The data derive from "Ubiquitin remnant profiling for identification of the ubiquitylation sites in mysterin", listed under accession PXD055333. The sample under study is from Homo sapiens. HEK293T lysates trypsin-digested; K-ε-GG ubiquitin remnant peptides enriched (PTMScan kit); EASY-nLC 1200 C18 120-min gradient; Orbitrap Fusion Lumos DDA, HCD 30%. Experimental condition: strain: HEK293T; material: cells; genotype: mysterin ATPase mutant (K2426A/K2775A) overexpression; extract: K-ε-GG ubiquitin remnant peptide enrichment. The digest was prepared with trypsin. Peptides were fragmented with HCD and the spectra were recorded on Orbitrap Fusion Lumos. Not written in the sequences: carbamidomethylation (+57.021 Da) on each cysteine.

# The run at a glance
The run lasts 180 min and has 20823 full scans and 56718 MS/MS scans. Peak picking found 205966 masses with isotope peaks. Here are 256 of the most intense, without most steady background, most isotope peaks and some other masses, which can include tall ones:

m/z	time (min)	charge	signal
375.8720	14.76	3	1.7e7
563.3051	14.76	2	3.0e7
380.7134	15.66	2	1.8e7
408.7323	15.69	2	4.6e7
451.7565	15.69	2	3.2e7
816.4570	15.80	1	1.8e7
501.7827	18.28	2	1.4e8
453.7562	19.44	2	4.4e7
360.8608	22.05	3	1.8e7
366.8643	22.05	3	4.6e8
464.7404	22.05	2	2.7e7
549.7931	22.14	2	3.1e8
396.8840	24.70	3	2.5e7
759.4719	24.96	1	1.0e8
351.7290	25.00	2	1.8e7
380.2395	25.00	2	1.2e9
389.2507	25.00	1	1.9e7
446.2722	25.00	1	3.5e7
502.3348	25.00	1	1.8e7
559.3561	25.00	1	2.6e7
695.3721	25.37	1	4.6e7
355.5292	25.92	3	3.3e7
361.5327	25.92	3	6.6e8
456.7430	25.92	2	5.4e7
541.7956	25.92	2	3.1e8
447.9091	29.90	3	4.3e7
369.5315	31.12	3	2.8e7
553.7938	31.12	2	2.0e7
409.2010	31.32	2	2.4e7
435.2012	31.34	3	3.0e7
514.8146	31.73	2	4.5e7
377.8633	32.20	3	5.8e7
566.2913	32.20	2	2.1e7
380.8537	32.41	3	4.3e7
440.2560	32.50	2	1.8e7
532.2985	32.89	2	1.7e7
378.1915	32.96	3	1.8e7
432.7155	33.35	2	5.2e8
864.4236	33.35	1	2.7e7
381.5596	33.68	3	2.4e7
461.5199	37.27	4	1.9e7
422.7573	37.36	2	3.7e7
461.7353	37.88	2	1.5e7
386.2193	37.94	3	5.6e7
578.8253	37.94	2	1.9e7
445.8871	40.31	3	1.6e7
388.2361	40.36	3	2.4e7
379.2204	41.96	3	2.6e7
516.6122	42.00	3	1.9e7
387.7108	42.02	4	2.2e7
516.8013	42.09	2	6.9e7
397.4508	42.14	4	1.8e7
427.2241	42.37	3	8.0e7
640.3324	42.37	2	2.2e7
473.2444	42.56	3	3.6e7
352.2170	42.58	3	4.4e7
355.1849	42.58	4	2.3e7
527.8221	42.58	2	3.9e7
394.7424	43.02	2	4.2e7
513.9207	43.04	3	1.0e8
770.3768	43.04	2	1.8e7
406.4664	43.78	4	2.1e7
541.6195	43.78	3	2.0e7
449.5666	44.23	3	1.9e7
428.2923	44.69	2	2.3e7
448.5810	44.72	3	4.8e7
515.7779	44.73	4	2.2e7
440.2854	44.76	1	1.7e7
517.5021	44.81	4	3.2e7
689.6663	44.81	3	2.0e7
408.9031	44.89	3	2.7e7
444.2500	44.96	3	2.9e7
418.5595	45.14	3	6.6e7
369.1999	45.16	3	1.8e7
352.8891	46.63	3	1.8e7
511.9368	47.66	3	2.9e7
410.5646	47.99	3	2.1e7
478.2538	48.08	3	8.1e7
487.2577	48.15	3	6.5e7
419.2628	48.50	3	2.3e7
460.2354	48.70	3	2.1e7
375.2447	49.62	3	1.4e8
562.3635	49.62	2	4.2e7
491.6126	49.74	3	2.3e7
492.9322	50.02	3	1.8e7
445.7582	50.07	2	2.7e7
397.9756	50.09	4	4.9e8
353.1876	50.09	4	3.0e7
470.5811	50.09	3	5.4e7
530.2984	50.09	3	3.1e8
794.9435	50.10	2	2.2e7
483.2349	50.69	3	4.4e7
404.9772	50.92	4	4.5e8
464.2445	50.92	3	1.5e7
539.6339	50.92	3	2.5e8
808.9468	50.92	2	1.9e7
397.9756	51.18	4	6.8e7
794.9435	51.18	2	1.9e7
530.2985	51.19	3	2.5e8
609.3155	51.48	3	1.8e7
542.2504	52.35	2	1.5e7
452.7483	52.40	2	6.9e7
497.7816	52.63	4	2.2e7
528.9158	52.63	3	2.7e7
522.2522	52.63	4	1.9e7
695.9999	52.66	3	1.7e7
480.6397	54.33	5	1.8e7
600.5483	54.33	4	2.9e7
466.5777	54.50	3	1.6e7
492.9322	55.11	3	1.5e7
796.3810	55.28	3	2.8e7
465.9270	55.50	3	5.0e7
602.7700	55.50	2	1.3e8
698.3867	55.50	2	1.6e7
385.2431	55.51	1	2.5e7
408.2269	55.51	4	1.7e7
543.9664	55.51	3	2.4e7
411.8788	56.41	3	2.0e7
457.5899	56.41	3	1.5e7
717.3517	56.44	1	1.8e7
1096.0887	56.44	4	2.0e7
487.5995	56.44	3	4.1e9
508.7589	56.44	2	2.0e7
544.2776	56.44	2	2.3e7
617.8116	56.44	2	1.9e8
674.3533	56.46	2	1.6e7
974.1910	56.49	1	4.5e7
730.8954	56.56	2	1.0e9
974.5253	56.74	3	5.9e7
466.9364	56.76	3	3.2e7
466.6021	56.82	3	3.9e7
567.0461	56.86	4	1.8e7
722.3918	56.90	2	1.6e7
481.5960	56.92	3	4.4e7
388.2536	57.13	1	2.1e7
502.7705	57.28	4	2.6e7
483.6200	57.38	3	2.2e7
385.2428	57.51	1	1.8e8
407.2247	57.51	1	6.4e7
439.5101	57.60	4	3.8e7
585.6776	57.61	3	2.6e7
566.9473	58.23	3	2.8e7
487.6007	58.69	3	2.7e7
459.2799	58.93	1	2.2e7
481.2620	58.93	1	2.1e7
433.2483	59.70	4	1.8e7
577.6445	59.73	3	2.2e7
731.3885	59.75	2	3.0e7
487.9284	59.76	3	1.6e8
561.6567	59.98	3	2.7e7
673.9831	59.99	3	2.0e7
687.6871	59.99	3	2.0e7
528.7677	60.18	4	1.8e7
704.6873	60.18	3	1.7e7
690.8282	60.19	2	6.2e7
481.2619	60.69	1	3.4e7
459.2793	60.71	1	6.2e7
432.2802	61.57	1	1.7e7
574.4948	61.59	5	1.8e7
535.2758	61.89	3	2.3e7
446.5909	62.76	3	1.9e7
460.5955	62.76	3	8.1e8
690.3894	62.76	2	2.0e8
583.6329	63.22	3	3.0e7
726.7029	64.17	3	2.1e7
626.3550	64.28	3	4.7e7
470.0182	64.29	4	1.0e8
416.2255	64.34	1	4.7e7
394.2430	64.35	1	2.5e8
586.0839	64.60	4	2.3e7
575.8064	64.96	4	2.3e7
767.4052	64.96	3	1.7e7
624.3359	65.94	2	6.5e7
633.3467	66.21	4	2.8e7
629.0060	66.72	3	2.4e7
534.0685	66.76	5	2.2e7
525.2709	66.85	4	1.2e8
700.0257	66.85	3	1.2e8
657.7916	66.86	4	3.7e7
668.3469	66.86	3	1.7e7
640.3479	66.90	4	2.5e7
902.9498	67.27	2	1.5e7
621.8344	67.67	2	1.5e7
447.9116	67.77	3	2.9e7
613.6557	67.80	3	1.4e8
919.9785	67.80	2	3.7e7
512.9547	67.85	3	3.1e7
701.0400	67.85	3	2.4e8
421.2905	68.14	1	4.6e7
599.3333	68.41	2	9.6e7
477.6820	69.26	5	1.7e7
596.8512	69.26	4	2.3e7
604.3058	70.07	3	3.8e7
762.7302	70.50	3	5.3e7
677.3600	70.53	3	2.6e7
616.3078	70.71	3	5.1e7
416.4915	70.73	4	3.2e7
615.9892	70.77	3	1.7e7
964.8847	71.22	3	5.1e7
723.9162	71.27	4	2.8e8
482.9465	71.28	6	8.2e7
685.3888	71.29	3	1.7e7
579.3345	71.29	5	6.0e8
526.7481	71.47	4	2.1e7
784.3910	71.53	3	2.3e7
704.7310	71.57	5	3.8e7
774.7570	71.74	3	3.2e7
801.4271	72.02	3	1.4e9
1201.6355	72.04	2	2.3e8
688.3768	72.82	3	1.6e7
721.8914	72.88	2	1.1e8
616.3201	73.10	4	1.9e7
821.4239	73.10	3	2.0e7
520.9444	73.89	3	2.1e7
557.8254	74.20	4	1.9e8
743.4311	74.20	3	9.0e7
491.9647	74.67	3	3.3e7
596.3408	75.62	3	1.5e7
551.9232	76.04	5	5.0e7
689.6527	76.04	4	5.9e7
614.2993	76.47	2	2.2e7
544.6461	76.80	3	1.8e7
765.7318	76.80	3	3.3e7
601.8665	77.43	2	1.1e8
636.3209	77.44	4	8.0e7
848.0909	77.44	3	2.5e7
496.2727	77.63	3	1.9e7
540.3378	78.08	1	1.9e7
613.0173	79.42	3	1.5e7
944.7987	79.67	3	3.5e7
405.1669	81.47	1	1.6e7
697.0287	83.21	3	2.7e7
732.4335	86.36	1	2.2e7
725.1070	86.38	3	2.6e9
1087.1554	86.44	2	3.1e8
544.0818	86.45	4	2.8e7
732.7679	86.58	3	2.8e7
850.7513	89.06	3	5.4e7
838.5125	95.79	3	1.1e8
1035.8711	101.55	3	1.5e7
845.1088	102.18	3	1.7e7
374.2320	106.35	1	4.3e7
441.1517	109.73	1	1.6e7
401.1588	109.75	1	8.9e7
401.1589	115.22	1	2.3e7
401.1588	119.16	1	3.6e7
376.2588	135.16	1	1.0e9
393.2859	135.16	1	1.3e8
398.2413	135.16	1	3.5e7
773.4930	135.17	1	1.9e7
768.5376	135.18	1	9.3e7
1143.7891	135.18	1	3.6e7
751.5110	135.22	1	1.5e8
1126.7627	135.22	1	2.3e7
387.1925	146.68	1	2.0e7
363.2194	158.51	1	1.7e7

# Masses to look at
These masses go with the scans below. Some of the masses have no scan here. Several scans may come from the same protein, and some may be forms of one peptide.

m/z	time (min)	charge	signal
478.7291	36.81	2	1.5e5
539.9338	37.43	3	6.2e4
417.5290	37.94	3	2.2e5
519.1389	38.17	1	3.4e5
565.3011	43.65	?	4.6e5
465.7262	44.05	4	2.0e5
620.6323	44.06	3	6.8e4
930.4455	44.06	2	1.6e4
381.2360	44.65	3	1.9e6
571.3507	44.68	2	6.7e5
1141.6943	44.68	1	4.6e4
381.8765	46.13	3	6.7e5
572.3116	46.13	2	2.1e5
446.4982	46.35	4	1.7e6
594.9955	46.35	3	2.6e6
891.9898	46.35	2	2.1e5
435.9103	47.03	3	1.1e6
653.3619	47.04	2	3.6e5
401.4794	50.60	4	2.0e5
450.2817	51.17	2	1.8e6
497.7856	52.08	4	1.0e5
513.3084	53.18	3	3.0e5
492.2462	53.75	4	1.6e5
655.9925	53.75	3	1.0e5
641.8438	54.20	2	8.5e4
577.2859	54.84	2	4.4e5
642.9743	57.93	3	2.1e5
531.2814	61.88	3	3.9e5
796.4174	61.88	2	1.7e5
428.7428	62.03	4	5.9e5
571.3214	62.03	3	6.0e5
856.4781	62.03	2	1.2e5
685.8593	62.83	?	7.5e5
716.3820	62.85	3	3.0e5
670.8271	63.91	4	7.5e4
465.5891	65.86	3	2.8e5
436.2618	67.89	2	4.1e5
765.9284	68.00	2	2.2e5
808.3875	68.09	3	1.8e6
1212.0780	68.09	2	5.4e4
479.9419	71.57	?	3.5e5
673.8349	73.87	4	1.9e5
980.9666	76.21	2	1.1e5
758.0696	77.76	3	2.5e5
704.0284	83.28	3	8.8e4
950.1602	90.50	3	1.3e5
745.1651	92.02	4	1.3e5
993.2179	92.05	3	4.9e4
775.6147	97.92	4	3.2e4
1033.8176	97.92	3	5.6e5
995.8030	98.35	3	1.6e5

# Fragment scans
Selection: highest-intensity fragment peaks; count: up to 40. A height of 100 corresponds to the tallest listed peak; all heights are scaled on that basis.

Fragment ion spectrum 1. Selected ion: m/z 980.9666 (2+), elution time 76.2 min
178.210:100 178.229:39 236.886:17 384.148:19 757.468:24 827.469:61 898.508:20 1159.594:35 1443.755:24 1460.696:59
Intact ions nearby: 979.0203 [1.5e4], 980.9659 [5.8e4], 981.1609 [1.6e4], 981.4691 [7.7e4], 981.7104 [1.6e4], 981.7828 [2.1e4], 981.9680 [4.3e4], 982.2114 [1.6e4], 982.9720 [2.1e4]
Sequence: DATNVGDEGGFAPNILENK
Posterior probability: 0.60
Competing matches: other (prob. 0.40)
Source protein: Alpha-enolase (ENO1, P06733), if the peptide is right
Explained peaks:
b4-H2O+ 384.148
y7+ 827.469
y8+ 898.508
y11+ 1159.594
y14+ 1460.696

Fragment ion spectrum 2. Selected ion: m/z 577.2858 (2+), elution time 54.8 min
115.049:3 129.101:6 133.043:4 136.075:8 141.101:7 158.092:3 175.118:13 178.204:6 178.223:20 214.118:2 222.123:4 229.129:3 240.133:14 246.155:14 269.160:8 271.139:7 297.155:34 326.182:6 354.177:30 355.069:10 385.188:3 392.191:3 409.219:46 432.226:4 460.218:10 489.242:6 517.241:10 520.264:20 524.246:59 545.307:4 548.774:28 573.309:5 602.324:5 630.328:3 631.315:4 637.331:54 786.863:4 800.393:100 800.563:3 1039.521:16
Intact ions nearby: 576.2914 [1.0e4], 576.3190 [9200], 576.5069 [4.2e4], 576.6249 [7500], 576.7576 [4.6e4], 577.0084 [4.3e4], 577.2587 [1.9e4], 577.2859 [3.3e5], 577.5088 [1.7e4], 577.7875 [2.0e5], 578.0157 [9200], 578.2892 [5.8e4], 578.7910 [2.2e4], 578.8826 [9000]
Sequence: [Gln->pyro-Glu]-QK[GG]YLDYAR
Posterior probability: 0.99
Source protein: Melanoma-associated antigen D2 (MAGED2, Q9UNF1)
Explained peaks:
imm Y 136.075
y1-NH3+ 158.092
y1+ 175.118
y2-NH3+ 229.129
y2+ 246.155
a2+ 326.182
b2+ 354.177
y3-NH3+ 392.191
y3+ 409.219
a3+ 489.242
b3+ 517.241
y4+ 524.246
b4+ 630.328
y5+ 637.331
y6+ 800.393

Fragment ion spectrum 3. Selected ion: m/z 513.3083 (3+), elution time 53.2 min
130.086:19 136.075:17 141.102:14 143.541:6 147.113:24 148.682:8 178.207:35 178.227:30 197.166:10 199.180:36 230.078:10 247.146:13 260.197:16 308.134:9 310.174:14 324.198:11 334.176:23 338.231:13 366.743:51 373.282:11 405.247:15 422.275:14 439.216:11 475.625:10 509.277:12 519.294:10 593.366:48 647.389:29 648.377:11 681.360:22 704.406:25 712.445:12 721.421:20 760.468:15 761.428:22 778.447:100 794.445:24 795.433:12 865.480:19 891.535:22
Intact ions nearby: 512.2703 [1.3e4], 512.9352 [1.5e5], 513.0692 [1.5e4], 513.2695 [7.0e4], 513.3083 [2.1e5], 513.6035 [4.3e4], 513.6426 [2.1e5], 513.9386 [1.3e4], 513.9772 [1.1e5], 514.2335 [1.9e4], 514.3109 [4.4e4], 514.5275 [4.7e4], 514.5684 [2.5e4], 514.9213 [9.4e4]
Sequence: KIYK[GG]IGQGYLIK
Posterior probability: 0.60
Competing matches: K[GG]IYKIGQGYLIK (prob. 0.35)
Localization is not certain.
Source protein: Large ribosomal subunit protein uL3 (RPL3, P39023)
Explained peaks (top candidate):
y1-NH3+ 130.086
imm Y 136.075
y1+ 147.113
y2+ 260.197
b4++ 324.198
int. GYL 334.176
y3+ 373.282
b3+ 405.247
int. IYK[GG] 519.294
y5+ 593.366
b4+ 647.389
y6-NH3+ 704.406
y6+ 721.421
b5+ 760.468
y7-NH3+ 761.428
y7+ 778.447
y8+ 891.535

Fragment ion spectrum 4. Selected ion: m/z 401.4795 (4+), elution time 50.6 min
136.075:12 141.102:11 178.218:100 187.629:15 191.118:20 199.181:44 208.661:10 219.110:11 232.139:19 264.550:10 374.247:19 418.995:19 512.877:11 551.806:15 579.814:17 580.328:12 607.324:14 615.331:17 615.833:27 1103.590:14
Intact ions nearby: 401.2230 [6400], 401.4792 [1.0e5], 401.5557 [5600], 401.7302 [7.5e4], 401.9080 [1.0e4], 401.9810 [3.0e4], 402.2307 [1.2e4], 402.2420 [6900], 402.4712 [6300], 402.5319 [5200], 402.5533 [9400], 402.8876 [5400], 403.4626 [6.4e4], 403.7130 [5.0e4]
Sequence: GELK[GG]LADFGLARAK
Posterior probability: 0.45
Competing matches: GELKLADFGLARAK[GG] (prob. 0.10); other (prob. 0.45)
Localization is not certain.
Source protein: Cyclin-dependent kinase 16 (CDK16, Q00536) (or a close relative), if the peptide is right
Explained peaks (top candidate):
y3++ 187.629
y3+ 374.247
b10++ 579.814
b11++ 615.331

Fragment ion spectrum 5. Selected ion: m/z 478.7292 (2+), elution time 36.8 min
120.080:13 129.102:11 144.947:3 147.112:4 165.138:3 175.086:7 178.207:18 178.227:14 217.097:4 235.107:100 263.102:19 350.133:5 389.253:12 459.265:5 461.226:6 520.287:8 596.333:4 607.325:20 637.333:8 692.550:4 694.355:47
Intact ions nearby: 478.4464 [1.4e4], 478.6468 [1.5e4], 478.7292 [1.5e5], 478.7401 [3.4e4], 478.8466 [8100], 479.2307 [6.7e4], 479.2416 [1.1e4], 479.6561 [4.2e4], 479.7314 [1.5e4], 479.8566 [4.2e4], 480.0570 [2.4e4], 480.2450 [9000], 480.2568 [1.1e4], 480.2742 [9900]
Sequence: DFSSMK[GG]K
Posterior probability: 0.99
Source protein: Large ribosomal subunit protein uL3 (RPL3, P39023)
Explained peaks:
imm F 120.080
y1-H2O+ 129.102
y1+ 147.112
a2+ 235.107
b2+ 263.102
b3+ 350.133
y2+ 389.253
y3+ 520.287
y4+ 607.325
y5+ 694.355

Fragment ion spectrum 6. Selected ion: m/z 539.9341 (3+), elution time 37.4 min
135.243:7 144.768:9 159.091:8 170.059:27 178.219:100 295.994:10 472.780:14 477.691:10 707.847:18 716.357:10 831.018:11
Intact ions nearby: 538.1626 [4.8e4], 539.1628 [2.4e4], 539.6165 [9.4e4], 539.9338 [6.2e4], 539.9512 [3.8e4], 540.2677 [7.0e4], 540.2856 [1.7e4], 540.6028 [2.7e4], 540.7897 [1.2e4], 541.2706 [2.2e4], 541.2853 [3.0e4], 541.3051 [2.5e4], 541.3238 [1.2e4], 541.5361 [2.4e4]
Sequence: WQDEDGK[GG]KQLEK
Posterior probability: 0.30
Competing matches: WQDEDGKK[GG]QLEK (prob. 0.20); WQDEDGKKQLEK[GG] (prob. 0.05); other (prob. 0.45)
Localization is not certain.
Source protein: Large ribosomal subunit protein uL3 (RPL3, P39023), if the peptide is right
Explained peaks (top candidate):
imm W 159.091
y7++ 472.780
y11-NH3++ 707.847
y11++ 716.357

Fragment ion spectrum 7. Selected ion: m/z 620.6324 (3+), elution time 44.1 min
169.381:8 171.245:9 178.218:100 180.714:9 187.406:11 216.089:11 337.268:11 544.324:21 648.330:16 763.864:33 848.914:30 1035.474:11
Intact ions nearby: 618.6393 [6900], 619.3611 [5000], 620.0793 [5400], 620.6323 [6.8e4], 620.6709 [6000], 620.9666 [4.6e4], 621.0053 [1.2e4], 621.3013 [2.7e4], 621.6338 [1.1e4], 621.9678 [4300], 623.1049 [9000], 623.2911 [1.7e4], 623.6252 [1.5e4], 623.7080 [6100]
Sequence: YGICAHENK[GG]ELANAR
Posterior probability: 0.90
Source protein: Palmitoyltransferase ZDHHC13 (ZDHHC13, Q8IUH4)
Explained peaks:
y5+ 544.324
y10++ 648.330
y12++ 763.864
y14++ 848.914

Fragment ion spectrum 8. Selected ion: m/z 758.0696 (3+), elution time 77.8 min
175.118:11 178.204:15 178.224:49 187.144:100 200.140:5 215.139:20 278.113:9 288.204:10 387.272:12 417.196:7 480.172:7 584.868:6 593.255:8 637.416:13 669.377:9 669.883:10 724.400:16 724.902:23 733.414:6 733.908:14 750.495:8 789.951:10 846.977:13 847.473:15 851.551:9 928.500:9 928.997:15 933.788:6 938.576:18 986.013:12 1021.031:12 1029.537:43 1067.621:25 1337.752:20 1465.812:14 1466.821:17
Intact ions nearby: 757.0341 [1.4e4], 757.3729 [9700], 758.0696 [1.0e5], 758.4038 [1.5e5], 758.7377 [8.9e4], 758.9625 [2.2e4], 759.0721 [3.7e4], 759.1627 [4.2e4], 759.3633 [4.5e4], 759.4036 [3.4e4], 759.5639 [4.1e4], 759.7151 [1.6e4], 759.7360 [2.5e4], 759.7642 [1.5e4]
Sequence: K[GG]ELAIRLQEAAEAM[Oxidation]GVANAR isolated at M+1
Posterior probability: 0.30
Competing matches: other (prob. 0.70)
Source protein: Myosin-15 (MYH15, Q9Y2K3), if the peptide is right
Explained peaks:
y1+ 175.118
b11++ 669.377
b11++ isotope 669.883
b12-H2O++ 724.902
b12++ 733.908
b7+ 938.576
b11+ 1337.752
b12+ 1466.821

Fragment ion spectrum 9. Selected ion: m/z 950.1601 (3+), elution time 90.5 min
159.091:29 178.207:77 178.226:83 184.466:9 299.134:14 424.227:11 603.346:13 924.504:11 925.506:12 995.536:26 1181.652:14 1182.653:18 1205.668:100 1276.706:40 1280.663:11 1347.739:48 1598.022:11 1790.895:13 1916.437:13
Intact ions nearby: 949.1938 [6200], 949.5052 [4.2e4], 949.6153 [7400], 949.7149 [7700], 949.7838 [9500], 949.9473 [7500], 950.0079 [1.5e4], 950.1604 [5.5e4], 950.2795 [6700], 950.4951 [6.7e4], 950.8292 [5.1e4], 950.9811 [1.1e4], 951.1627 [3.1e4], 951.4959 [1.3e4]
Sequence: STQSTLQAGLAADAWAAPIAMQIYK[GG]K
Posterior probability: 0.55
Competing matches: STQSTLQAGLAADAWAAPIAMQIYKK[GG] (prob. 0.05); other (prob. 0.40)
Localization is not certain.
Source protein: Interleukin-1 receptor-associated kinase 1 (IRAK1, P51617), if the peptide is right
Explained peaks (top candidate):
imm W 159.091
b3-H2O+ 299.134
y9++ 603.346
y6+ 924.504
y6+ isotope 925.506
y7+ 995.536
y9+ 1205.668
y10+ 1276.706
y11+ 1347.739
y15+ 1790.895

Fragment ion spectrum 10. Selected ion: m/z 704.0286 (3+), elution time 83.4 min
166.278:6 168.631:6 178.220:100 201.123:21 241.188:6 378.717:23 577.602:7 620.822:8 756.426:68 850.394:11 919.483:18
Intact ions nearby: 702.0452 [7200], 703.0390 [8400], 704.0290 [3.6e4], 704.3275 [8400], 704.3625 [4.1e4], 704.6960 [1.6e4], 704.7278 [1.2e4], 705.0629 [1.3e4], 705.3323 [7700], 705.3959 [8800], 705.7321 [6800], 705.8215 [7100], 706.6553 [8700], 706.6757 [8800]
Sequence: DIIK[GG]EYTDVYPEIIER
Posterior probability: 0.60
Competing matches: other (prob. 0.40)
Source protein: Melanoma-associated antigen D2 (MAGED2, Q9UNF1), if the peptide is right
Explained peaks:
a2+ 201.123
y6++ 378.717
y6+ 756.426
y7+ 919.483

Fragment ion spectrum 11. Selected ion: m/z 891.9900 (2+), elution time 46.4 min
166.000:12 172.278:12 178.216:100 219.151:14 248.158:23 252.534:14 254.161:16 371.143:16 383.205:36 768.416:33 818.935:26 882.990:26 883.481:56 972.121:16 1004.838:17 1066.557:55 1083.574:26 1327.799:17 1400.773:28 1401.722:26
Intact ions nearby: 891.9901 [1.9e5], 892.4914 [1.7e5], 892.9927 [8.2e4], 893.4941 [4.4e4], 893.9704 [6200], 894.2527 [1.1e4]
Sequence: RPEPPSTSTLK[GG]QVTK
Posterior probability: 0.90
Source protein: E3 ubiquitin-protein ligase RAD18 (RAD18, Q9NS91)
Explained peaks:
y2+ 248.158
b2+ 254.161
b3+ 383.205
b13++ 768.416
b14++ 818.935
p-H2O++ 882.990
p-NH3++ 883.481
b10+ 1066.557
y12+ 1400.773

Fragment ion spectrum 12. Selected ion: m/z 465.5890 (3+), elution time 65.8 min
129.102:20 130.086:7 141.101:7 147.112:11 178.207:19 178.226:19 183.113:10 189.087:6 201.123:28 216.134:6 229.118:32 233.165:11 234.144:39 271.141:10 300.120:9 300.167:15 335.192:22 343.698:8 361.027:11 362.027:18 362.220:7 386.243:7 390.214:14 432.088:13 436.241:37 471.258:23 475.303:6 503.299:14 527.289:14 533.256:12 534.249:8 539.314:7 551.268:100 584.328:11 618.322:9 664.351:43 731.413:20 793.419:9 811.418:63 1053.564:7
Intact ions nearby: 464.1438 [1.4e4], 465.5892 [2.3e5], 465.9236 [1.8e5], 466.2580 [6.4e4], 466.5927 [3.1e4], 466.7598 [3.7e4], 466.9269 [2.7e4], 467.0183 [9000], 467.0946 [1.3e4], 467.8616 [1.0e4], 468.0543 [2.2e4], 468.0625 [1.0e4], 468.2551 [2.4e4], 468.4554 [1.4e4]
Sequence: IDLK[GG]FIDTTSK
Posterior probability: 0.99
Source protein: Large ribosomal subunit protein uL3 (RPL3, P39023)
Explained peaks:
y1-H2O+ 129.102
y1-NH3+ 130.086
y1+ 147.112
int. TS 189.087
a2+ 201.123
y2-H2O+ 216.134
b2+ 229.118
y2+ 234.144
y3+ 335.192
int. K[GG]F-CO 362.220
int. K[GG]F 390.214
y4+ 436.241
b7-H2O++ 471.258
int. LK[GG]F 503.299
y8++ 527.289
y5-H2O+ 533.256
y5+ 551.268
int. DLK[GG]F 618.322
y6+ 664.351
b5+ 731.413
y7+ 811.418
y8+ 1053.564

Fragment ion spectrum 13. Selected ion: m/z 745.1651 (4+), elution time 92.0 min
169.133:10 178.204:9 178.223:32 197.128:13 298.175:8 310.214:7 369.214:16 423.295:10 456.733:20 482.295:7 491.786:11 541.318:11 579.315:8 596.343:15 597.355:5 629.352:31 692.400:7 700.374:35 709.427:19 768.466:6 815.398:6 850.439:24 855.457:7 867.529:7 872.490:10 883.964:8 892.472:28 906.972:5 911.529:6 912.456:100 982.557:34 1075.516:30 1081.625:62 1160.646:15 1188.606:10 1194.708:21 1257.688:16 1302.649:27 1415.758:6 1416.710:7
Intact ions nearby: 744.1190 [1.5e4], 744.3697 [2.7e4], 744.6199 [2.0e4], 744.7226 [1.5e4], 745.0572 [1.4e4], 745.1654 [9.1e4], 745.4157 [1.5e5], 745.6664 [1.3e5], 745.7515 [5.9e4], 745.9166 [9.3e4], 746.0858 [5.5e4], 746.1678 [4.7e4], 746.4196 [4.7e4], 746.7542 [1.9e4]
Sequence: GILQLDKVDVIPVTAINLYPDGPEK[GG]R
Posterior probability: 0.90
Source protein: Glycoprotein integral membrane protein 1 (GINM1, Q9NU53)
Explained peaks:
int. PV-CO 169.133
int. PV 197.128
int. PVT 298.175
int. VIP 310.214
int. PVTA 369.214
y7++ 456.733
int. PVTAI 482.295
b9++ 491.786
b10++ 541.318
int. PVTAIN 596.343
y5+ 700.374
b7+ 768.466
y6+ 815.398
b8+ 867.529
y15-NH3++ 883.964
y15++ 892.472
y7+ 912.456
b9+ 982.557
y8+ 1075.516
b10+ 1081.625
y20-H2O++ 1160.646
y9+ 1188.606
b11+ 1194.708
y10+ 1302.649

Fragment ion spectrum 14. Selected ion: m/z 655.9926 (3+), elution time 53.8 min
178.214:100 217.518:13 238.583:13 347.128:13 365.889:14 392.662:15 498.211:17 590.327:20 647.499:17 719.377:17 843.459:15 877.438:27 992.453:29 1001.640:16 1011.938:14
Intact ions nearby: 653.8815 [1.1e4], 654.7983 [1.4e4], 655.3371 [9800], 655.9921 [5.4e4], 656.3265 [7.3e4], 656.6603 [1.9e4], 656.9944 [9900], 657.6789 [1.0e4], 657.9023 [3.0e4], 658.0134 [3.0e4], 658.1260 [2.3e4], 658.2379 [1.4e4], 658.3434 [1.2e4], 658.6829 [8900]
Sequence: IDKLMIEMDGTENK[GG]SK
Posterior probability: 0.85
Competing matches: other (prob. 0.15)
Source protein: Alpha-enolase (ENO1, P06733)
Explained peaks:
y4+ 590.327
y5+ 719.377
b7+ 843.459
y7+ 877.438
y8+ 992.453

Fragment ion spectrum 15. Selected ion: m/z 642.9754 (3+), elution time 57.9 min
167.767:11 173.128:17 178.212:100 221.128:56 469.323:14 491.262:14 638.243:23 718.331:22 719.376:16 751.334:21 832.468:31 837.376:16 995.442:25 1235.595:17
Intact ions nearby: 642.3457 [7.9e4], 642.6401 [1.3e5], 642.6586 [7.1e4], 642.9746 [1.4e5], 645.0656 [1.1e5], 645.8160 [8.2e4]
Sequence: TFK[GG]TVFAEHISDECK isolated at M+1
Posterior probability: 0.60
Competing matches: other (prob. 0.40)
Source protein: Large ribosomal subunit protein uL3 (RPL3, P39023), if the peptide is right
Explained peaks:
a2+ 221.128
b3+ 491.262
y5+ 638.243
y12++ 718.331
y6+ 751.334

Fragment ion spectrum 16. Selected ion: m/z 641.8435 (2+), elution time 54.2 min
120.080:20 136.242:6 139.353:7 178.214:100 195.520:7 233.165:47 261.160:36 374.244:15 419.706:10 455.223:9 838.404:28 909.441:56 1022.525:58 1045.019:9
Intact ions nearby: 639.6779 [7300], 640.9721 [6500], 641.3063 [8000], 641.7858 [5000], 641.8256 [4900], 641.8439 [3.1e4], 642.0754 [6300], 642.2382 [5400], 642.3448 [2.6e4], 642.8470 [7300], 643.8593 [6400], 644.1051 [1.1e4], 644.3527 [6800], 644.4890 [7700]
Sequence: FLYK[GG]GEGLNK
Posterior probability: 0.45
Competing matches: FLYKGEGLNK[GG] (prob. 0.45)
Localization is not certain.
Source protein: Cytohesin-1 (CYTH1, Q15438) (or a close relative)
Explained peaks (top candidate):
imm F 120.080
a2+ 233.165
b2+ 261.160
y3+ 374.244
b7++ 455.223
b7+ 909.441
b8+ 1022.525

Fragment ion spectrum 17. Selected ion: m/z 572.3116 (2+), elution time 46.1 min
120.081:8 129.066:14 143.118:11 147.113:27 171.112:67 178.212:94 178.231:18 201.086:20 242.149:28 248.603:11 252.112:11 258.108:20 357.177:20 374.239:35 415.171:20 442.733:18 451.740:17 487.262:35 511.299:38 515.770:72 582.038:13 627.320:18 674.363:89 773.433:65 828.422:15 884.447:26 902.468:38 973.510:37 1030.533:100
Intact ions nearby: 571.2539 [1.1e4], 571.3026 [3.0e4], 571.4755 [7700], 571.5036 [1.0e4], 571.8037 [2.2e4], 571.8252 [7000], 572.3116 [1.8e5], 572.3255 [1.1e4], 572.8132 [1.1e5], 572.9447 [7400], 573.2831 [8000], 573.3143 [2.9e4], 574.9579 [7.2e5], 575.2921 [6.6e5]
Sequence: IGAEVYHNLK
Posterior probability: 0.99
Source protein: Alpha-enolase (ENO1, P06733)
Explained peaks:
int. GA 129.066
a2+ 143.118
y1+ 147.113
b2+ 171.112
int. AE 201.086
b3+ 242.149
int. GAE 258.108
int. GAEV 357.177
y3+ 374.239
int. YHN 415.171
y7-H2O++ 442.733
y7++ 451.740
y8++ 487.262
y4+ 511.299
y9++ 515.770
y5+ 674.363
y6+ 773.433
y7+ 902.468
y8+ 973.510
y9+ 1030.533

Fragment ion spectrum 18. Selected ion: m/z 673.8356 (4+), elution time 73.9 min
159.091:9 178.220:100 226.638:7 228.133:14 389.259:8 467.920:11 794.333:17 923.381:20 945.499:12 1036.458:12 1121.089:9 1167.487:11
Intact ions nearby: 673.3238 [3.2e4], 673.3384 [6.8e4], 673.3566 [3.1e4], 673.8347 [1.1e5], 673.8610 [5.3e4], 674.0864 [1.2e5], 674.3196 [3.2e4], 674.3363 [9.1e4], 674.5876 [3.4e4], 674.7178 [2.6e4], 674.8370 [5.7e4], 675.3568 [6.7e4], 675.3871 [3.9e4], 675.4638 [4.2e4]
Sequence: LNVTEQEKIDK[GG]LMIEMDGTENK
Posterior probability: 0.30
Competing matches: LNVTEQEK[GG]IDKLMIEMDGTENK (prob. 0.30); other (prob. 0.40)
Localization is not certain.
Source protein: Alpha-enolase (ENO1, P06733), if the peptide is right
Explained peaks (top candidate):
b2+ 228.133
y7+ 794.333
y8+ 923.381
y9+ 1036.458
y10+ 1167.487

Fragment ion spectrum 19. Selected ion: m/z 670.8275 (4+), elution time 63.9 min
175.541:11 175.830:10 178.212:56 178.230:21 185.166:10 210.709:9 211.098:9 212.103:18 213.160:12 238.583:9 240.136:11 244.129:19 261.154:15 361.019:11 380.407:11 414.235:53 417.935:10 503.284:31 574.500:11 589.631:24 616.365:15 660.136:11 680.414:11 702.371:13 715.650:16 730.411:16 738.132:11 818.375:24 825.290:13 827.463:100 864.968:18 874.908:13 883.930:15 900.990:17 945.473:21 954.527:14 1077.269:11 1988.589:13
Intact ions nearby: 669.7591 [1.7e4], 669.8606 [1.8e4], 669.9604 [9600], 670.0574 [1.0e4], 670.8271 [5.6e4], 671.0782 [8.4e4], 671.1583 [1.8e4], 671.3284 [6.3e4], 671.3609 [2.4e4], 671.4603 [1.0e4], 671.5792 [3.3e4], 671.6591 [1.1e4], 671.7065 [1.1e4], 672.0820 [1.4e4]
Sequence: EKYGK[GG]DATNVGDEGGFAPNILENK
Posterior probability: 0.75
Competing matches: EK[GG]YGKDATNVGDEGGFAPNILENK (prob. 0.10)
Localization is not certain.
Source protein: Alpha-enolase (ENO1, P06733)
Explained peaks (top candidate):
b2-H2O+ 240.136
y2-NH3+ 244.129
y2+ 261.154
y7++ 414.235
y4+ 503.284
y5+ 616.365
y6+ 730.411
b15++ 818.375
y7+ 827.463

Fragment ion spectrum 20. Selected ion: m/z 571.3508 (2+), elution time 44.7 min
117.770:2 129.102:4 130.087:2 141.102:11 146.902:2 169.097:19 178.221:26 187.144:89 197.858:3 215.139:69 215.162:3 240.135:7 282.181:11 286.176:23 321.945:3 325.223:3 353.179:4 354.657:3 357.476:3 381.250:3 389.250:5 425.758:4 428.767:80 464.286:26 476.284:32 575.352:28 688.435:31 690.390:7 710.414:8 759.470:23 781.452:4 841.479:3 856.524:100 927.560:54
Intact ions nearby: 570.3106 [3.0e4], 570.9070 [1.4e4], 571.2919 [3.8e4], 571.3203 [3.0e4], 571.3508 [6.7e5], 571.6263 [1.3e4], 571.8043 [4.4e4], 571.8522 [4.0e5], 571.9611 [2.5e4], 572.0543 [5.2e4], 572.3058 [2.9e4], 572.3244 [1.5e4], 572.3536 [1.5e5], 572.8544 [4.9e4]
Sequence: TIAPALVSK[GG]K
Posterior probability: 0.98
Source protein: Alpha-enolase (ENO1, P06733)
Explained peaks:
y1-H2O+ 129.102
y1-NH3+ 130.087
int. AP-CO 141.102
int. AP 169.097
a2+ 187.144
b2+ 215.139
int. APA 240.135
int. IAP 282.181
b3+ 286.176
int. PALV 381.250
y2+ 389.250
y7++ 428.767
y8++ 464.286
y3+ 476.284
y4+ 575.352
y5+ 688.435
y6+ 759.470
y7+ 856.524
y8+ 927.560

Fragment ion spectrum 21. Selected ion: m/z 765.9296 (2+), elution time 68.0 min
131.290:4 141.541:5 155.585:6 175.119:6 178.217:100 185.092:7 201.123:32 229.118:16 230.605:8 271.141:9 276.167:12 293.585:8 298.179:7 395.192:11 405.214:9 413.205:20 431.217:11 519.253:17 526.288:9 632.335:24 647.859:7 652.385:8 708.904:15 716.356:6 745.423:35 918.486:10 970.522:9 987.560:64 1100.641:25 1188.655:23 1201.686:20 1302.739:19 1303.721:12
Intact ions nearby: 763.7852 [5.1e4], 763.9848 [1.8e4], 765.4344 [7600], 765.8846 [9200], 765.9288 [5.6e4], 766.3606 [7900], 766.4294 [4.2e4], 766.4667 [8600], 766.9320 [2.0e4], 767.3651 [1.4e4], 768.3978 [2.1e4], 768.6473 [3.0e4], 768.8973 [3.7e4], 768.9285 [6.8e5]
Sequence: DITTIK[GG]LLNETR
Posterior probability: 0.99
Source protein: Peroxisomal biogenesis factor 3 (PEX3, P56589)
Explained peaks:
y1+ 175.119
a2+ 201.123
b2+ 229.118
y2+ 276.167
y3+ 405.214
b4-H2O+ 413.205
b4+ 431.217
y4+ 519.253
b5-H2O+ 526.288
y5+ 632.335
y6+ 745.423
y7-NH3+ 970.522
y7+ 987.560
y8+ 1100.641
y9+ 1201.686
y10+ 1302.739

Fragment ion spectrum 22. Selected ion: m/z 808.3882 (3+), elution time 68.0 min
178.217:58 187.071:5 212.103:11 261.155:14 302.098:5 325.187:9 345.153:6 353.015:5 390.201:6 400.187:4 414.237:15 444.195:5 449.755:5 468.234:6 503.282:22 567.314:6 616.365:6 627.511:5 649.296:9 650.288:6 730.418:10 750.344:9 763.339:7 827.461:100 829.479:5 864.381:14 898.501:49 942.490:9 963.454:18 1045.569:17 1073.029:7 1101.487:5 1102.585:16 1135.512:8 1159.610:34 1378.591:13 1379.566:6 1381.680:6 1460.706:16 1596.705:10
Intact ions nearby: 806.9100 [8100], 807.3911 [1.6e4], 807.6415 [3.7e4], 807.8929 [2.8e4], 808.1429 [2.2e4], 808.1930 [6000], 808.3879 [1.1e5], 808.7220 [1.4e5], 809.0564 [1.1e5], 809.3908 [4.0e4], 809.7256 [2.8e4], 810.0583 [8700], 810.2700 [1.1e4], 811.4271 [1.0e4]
Sequence: YGK[GG]DATNVGDEGGFAPNILENK
Posterior probability: 0.99
Source protein: Alpha-enolase (ENO1, P06733)
Explained peaks:
int. DA 187.071
int. PN 212.103
y2+ 261.155
int. GDE 302.098
int. PNI 325.187
y3+ 390.201
y7++ 414.237
y8++ 449.755
y4+ 503.282
int. PNILE 567.314
y5+ 616.365
b5+ 649.296
y6+ 730.418
b6+ 750.344
b14++ 763.339
y7+ 827.461
b7+ 864.381
y8+ 898.501
b8+ 963.454
y9+ 1045.569
y10+ 1102.585
b10+ 1135.512
y11+ 1159.610
b13+ 1378.591
y14+ 1460.706
b15+ 1596.705

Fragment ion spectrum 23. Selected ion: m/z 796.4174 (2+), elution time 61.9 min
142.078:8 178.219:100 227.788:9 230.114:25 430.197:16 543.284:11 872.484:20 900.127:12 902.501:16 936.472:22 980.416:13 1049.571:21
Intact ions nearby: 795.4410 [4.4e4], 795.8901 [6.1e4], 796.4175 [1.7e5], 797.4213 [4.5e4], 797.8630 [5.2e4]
Sequence: TQEAIIQIM[Oxidation]K[GG]MR
Posterior probability: 0.50
Competing matches: TQEAIIQIMK[GG]M[Oxidation]R (prob. 0.40)
Localization is not certain.
Source protein: Cullin-5 (CUL5, Q93034)
Explained peaks (top candidate):
b2+ 230.114
b4+ 430.197
b5+ 543.284
y6-CH4SO+ 872.484
y6+ 936.472
y7+ 1049.571

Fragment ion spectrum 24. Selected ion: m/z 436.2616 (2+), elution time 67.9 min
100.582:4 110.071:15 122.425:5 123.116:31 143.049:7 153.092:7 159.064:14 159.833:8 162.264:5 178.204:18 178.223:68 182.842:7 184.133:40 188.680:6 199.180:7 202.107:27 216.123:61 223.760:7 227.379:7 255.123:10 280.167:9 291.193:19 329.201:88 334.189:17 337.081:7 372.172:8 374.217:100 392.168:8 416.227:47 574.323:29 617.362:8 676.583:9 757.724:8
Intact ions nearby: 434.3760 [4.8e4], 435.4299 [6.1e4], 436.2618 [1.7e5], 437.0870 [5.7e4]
Sequence: no peptide assigned

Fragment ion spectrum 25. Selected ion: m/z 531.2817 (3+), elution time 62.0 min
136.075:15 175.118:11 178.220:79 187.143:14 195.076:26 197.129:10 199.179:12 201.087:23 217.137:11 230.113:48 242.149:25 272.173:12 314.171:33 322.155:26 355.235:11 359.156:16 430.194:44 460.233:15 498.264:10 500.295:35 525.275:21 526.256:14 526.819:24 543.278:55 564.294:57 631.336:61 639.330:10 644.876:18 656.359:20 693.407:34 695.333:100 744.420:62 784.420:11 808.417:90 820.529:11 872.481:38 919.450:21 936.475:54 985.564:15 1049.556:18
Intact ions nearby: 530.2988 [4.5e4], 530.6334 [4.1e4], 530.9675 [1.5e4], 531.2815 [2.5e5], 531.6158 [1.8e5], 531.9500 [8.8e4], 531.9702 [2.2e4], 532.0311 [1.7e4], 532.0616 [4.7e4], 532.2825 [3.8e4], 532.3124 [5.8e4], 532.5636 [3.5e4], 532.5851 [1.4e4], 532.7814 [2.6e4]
Sequence: TQEAIIQIMK[GG]M[Oxidation]R
Posterior probability: 0.99
Source protein: Cullin-5 (CUL5, Q93034)
Explained peaks:
y1+ 175.118
int. EA 201.087
b2+ 230.113
int. IQ 242.149
int. EAI 314.171
y2+ 322.155
int. IIQ 355.235
b3+ 359.156
b4+ 430.194
y6-NH3++ 460.233
y3-CH4SO+ 500.295
y7++ 525.275
b5-NH3+ 526.256
b5+ 543.278
y3+ 564.294
y4-CH4SO+ 631.336
b6-NH3+ 639.330
b6+ 656.359
y4+ 695.333
y5-CH4SO+ 744.420
b7+ 784.420
y5+ 808.417
y6-CH4SO+ 872.481
y6-NH3+ 919.450
y6+ 936.475
y7-CH4SO+ 985.564
y7+ 1049.556

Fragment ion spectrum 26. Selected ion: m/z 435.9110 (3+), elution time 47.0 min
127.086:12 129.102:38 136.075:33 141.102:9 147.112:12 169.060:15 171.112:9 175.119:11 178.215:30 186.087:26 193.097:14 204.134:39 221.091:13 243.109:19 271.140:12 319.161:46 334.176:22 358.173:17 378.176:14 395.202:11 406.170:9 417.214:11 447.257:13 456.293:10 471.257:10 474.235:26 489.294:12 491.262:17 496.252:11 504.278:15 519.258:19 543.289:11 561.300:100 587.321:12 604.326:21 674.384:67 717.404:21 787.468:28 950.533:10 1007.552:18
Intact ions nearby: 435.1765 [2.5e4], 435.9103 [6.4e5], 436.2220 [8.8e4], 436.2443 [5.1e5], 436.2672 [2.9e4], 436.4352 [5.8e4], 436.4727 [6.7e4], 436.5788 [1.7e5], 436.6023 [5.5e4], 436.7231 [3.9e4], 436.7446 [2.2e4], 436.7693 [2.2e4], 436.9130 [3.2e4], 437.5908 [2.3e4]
Sequence: IGQGYLIK[GG]DGK
Posterior probability: 0.99
Source protein: Large ribosomal subunit protein uL3 (RPL3, P39023)
Explained peaks:
y1-H2O+ 129.102
imm Y 136.075
y1+ 147.112
b2+ 171.112
int. GQ 186.087
int. GY-CO 193.097
y2+ 204.134
int. GY 221.091
int. GQG 243.109
y3+ 319.161
int. GYL 334.176
int. K[GG]D 358.173
int. GQGY 406.170
int. GYLI 447.257
int. IK[GG]D 471.257
a5+ 491.262
y8++ 504.278
b5+ 519.258
y4-H2O+ 543.289
y4+ 561.300
y5+ 674.384
y6+ 787.468
y7+ 950.533
y8+ 1007.552

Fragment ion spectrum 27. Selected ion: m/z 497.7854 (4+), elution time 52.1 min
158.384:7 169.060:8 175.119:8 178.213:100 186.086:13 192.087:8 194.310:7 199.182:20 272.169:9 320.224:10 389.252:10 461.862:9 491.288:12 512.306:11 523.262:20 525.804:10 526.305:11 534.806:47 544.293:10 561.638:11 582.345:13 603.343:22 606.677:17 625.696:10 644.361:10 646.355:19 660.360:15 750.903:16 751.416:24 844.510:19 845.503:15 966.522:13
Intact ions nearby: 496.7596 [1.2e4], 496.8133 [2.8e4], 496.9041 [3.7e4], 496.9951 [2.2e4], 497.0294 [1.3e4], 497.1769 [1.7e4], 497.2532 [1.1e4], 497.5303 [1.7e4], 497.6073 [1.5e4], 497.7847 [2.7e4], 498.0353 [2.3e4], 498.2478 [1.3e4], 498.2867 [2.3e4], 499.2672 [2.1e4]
Sequence: LGLRPGIHHSLFGDVK[GG]K
Posterior probability: 0.75
Competing matches: LGLRPGIHHSLFGDVKK[GG] (prob. 0.20)
Localization is not certain.
Source protein: Melanoma-associated antigen D2 (MAGED2, Q9UNF1)
Explained peaks (top candidate):
y2+ 389.252
b9++ 491.288
b10-H2O++ 525.804
b10-H2O++ isotope 526.305
b10++ 534.806
b11-H2O++ 582.345
y4+ 603.343
y15+++ 606.677
y5+ 660.360
b14++ 750.903
b8+ 844.510

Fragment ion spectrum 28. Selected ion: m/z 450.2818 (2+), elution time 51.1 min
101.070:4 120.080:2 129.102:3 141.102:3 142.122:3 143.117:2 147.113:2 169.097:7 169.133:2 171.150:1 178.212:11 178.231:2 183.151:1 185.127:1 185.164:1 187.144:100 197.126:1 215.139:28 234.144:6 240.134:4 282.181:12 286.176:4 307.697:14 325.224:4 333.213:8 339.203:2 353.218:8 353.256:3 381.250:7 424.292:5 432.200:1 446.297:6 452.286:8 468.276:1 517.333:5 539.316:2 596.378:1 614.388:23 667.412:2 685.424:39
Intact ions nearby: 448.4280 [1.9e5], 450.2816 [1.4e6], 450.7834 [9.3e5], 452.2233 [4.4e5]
Against scan 20, this peptide measures about 242.14 Da lighter. The peaks in common include scan 20's b2+ and b3+. Shifted by that mass: that scan's y2+ to 147.113 (y1+ here), y3+ to 234.144 (y2+ here), y4+ to 333.213 (y3+ here), y5+ to 446.297 (y4+ here), y6+ to 517.333 (y5+ here).
Sequence: TIAPALVSK
Posterior probability: 0.99
Source protein: Alpha-enolase (ENO1, P06733)
Explained peaks:
y1-H2O+ 129.102
int. AP-CO 141.102
y1+ 147.113
int. AP 169.097
int. IA 185.127
a2+ 187.144
b2-H2O+ 197.126
b2+ 215.139
y2+ 234.144
int. APA 240.134
int. IAP 282.181
b3+ 286.176
y6++ 307.697
y3+ 333.213
int. IAPA 353.218
int. PALV 381.250
y4+ 446.297
y5+ 517.333
y6-H2O+ 596.378
y6+ 614.388
y7-H2O+ 667.412
y7+ 685.424

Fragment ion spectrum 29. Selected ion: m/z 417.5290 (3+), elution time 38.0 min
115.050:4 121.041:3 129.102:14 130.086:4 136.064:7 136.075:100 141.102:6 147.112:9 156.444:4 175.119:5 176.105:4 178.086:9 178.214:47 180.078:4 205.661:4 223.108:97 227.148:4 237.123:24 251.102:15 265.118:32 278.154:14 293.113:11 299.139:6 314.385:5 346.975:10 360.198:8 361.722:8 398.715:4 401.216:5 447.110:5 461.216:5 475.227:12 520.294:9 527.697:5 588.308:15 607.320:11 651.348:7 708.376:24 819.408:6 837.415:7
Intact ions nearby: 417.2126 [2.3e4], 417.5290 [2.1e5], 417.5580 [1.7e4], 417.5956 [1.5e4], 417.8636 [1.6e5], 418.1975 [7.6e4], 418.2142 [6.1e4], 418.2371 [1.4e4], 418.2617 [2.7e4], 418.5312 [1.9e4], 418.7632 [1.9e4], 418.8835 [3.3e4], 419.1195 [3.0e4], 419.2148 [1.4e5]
Sequence: SYYETSK[GG]MK
Posterior probability: 0.99
Source protein: Melanoma-associated antigen D2 (MAGED2, Q9UNF1)
Explained peaks:
y1-H2O+ 129.102
y1-NH3+ 130.086
imm Y 136.075
y1+ 147.112
a2+ 223.108
b2+ 251.102
int. YE-CO 265.118
y2+ 278.154
int. YE 293.113
int. SK[GG]M 461.216
y3+ 520.294
y4+ 607.320
y5+ 708.376
y6-H2O+ 819.408
y6+ 837.415

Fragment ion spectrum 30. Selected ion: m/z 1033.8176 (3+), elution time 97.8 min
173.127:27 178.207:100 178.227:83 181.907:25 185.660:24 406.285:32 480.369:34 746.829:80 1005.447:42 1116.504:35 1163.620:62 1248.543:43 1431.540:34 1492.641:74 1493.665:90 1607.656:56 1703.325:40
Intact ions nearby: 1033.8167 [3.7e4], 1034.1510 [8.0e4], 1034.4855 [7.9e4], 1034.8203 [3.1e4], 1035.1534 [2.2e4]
Sequence: SFIK[GG]DYPVVSIEDPFDQDDWGAWQK
Posterior probability: 0.90
Source protein: Alpha-enolase (ENO1, P06733)
Explained peaks:
y12++ 746.829
y8+ 1005.447
y19++ 1116.504
b9+ 1163.620
y10+ 1248.543
y12+ 1492.641
y13+ 1607.656

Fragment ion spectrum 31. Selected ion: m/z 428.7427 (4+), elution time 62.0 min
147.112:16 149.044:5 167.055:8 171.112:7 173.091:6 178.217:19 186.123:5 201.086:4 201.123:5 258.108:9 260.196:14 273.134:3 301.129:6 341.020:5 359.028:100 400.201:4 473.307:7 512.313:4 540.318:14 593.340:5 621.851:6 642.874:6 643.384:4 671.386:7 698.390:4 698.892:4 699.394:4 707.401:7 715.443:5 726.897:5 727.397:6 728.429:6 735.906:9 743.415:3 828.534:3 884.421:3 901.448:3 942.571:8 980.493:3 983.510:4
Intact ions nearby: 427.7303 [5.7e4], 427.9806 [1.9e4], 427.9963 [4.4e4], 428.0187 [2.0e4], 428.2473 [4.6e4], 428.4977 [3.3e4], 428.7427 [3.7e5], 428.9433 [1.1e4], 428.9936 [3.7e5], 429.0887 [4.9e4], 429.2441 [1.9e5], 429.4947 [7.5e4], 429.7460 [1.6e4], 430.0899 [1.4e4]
Against scan 17, this peptide measures about 568.33 Da heavier. Shared peaks include scan 17's b2+ and y1+. Shifted by that mass, divided by the ion's charge: that scan's y3+ to 942.571 (y7+ here), y7++ to 735.906 (y11++ here).
Sequence: IGAEVYHNLK[GG]NVIK
Posterior probability: 0.99
Source protein: Alpha-enolase (ENO1, P06733)
Explained peaks:
y1+ 147.112
b2+ 171.112
int. GAE 258.108
y2+ 260.196
y4+ 473.307
y8++ 540.318
y9++ 621.851
y10++ 671.386
y5+ 715.443
y11-NH3++ 727.397
y11++ 735.906
y6+ 828.534
b8+ 884.421
y7+ 942.571
b9-NH3+ 980.493

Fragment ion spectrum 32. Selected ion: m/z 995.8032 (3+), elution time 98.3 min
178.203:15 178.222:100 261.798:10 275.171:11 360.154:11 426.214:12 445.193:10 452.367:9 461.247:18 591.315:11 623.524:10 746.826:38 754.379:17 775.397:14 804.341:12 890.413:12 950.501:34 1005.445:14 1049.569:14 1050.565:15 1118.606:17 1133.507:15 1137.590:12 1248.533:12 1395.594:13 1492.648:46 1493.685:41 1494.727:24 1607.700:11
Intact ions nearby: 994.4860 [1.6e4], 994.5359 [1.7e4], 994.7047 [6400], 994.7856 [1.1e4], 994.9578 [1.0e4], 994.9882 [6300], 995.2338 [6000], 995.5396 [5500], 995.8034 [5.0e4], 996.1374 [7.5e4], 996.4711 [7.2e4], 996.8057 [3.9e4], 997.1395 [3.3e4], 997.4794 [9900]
Compared with scan 30, this peptide measures about 114.04 Da lighter. The peaks in common include scan 30's y8+, y10+, y12+ and y12++. Moved by the same mass: scan 30's b9+ to 1049.569.
Sequence: SFIKDYPVVSIEDPFDQDDWGAWQK
Posterior probability: 0.99
Source protein: Alpha-enolase (ENO1, P06733)
Explained peaks:
y2+ 275.171
int. DPF 360.154
b7++ 426.214
int. SIED 445.193
y3+ 461.247
b5+ 591.315
y12++ 746.826
b6+ 754.379
y6+ 775.397
y13++ 804.341
y7+ 890.413
b8+ 950.501
y8+ 1005.445
b9+ 1049.569
b9+ isotope 1050.565
b10-H2O+ 1118.606
y9+ 1133.507
y10+ 1248.533
y11+ 1395.594
y12+ 1492.648
y13+ 1607.700

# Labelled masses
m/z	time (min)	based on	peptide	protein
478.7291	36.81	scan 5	DFSSMK[GG]K	RPL3
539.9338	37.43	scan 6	WQDEDGK[GG]KQLEK (only a guess)	RPL3, if the peptide is right
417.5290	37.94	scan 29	SYYETSK[GG]MK	MAGED2
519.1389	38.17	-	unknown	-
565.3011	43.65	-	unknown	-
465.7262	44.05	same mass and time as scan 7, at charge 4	YGICAHENK[GG]ELANAR	ZDHHC13
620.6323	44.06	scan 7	YGICAHENK[GG]ELANAR	ZDHHC13
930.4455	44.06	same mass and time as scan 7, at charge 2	YGICAHENK[GG]ELANAR	ZDHHC13
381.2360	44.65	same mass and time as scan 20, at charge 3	TIAPALVSK[GG]K	ENO1
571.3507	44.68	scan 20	TIAPALVSK[GG]K	ENO1
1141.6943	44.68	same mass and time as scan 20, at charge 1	TIAPALVSK[GG]K	ENO1
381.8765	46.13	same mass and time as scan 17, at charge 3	IGAEVYHNLK	ENO1
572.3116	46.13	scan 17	IGAEVYHNLK	ENO1
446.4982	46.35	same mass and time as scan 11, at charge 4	RPEPPSTSTLK[GG]QVTK	RAD18
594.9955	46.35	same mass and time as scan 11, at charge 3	RPEPPSTSTLK[GG]QVTK	RAD18
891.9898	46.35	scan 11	RPEPPSTSTLK[GG]QVTK	RAD18
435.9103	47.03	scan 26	IGQGYLIK[GG]DGK	RPL3
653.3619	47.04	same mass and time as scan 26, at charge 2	IGQGYLIK[GG]DGK	RPL3
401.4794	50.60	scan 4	GELK[GG]LADFGLARAK (only a guess)	CDK16 (or a close relative), if the peptide is right
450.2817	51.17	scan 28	TIAPALVSK	ENO1
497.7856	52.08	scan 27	LGLRPGIHHSLFGDVK[GG]K (site uncertain)	MAGED2
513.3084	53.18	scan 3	KIYK[GG]IGQGYLIK (site uncertain)	RPL3
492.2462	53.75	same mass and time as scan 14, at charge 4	IDKLMIEMDGTENK[GG]SK	ENO1
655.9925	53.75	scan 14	IDKLMIEMDGTENK[GG]SK	ENO1
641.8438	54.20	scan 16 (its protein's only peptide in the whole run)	FLYK[GG]GEGLNK (site uncertain)	CYTH1 (or a close relative) (rests on one peptide)
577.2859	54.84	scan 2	[Gln->pyro-Glu]-QK[GG]YLDYAR	MAGED2
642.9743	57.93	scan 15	TFK[GG]TVFAEHISDECK isolated at M+1 (uncertain)	RPL3, if the peptide is right
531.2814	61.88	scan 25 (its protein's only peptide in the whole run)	TQEAIIQIMK[GG]M[Oxidation]R	CUL5 (rests on one peptide)
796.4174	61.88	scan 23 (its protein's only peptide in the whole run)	TQEAIIQIM[Oxidation]K[GG]MR (site uncertain)	CUL5 (rests on one peptide)
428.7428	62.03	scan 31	IGAEVYHNLK[GG]NVIK	ENO1
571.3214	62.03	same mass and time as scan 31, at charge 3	IGAEVYHNLK[GG]NVIK	ENO1
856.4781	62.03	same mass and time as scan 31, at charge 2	IGAEVYHNLK[GG]NVIK	ENO1
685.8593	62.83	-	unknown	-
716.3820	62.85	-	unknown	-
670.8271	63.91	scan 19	EKYGK[GG]DATNVGDEGGFAPNILENK (site uncertain)	ENO1
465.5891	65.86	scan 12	IDLK[GG]FIDTTSK	RPL3
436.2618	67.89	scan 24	unknown	-
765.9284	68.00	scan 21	DITTIK[GG]LLNETR	PEX3
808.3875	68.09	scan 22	YGK[GG]DATNVGDEGGFAPNILENK	ENO1
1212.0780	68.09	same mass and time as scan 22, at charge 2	YGK[GG]DATNVGDEGGFAPNILENK	ENO1
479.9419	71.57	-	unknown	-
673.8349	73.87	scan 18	LNVTEQEKIDK[GG]LMIEMDGTENK (only a guess)	ENO1, if the peptide is right
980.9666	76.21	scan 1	DATNVGDEGGFAPNILENK (uncertain)	ENO1, if the peptide is right
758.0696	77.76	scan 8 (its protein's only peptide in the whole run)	K[GG]ELAIRLQEAAEAM[Oxidation]GVANAR isolated at M+1 (only a guess)	MYH15, if the peptide is right (rests on one peptide)
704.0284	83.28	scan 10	DIIK[GG]EYTDVYPEIIER (uncertain)	MAGED2, if the peptide is right
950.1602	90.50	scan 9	STQSTLQAGLAADAWAAPIAMQIYK[GG]K (uncertain)	IRAK1, if the peptide is right
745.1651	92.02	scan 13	GILQLDKVDVIPVTAINLYPDGPEK[GG]R	GINM1
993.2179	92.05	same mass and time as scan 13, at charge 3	GILQLDKVDVIPVTAINLYPDGPEK[GG]R	GINM1
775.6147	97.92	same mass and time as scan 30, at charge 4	SFIK[GG]DYPVVSIEDPFDQDDWGAWQK	ENO1
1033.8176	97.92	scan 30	SFIK[GG]DYPVVSIEDPFDQDDWGAWQK	ENO1
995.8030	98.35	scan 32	SFIKDYPVVSIEDPFDQDDWGAWQK	ENO1

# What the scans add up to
- Scans 2, 27 and 29: 3 peptides of Melanoma-associated antigen D2 (MAGED2, Q9UNF1). These scans cover residues 398-414, 423-430 and 447-455 of its 606 residues. Scan 10 may belong here too.
- Scans 3, 5, 12 and 26: 4 peptides of Large ribosomal subunit protein uL3 (RPL3, P39023). These scans cover residues 149-155, 283-297 and 363-373 of its 403 residues. Scans 6 and 15 may belong here too.
- Scans 14, 17, 19, 20, 22, 28, 30, 31 and 32: 8 peptides of Alpha-enolase (ENO1, P06733). These scans cover residues 72-81, 90-105, 184-221 and 282-306 of its 434 residues. Scans 1 and 18 may belong here too.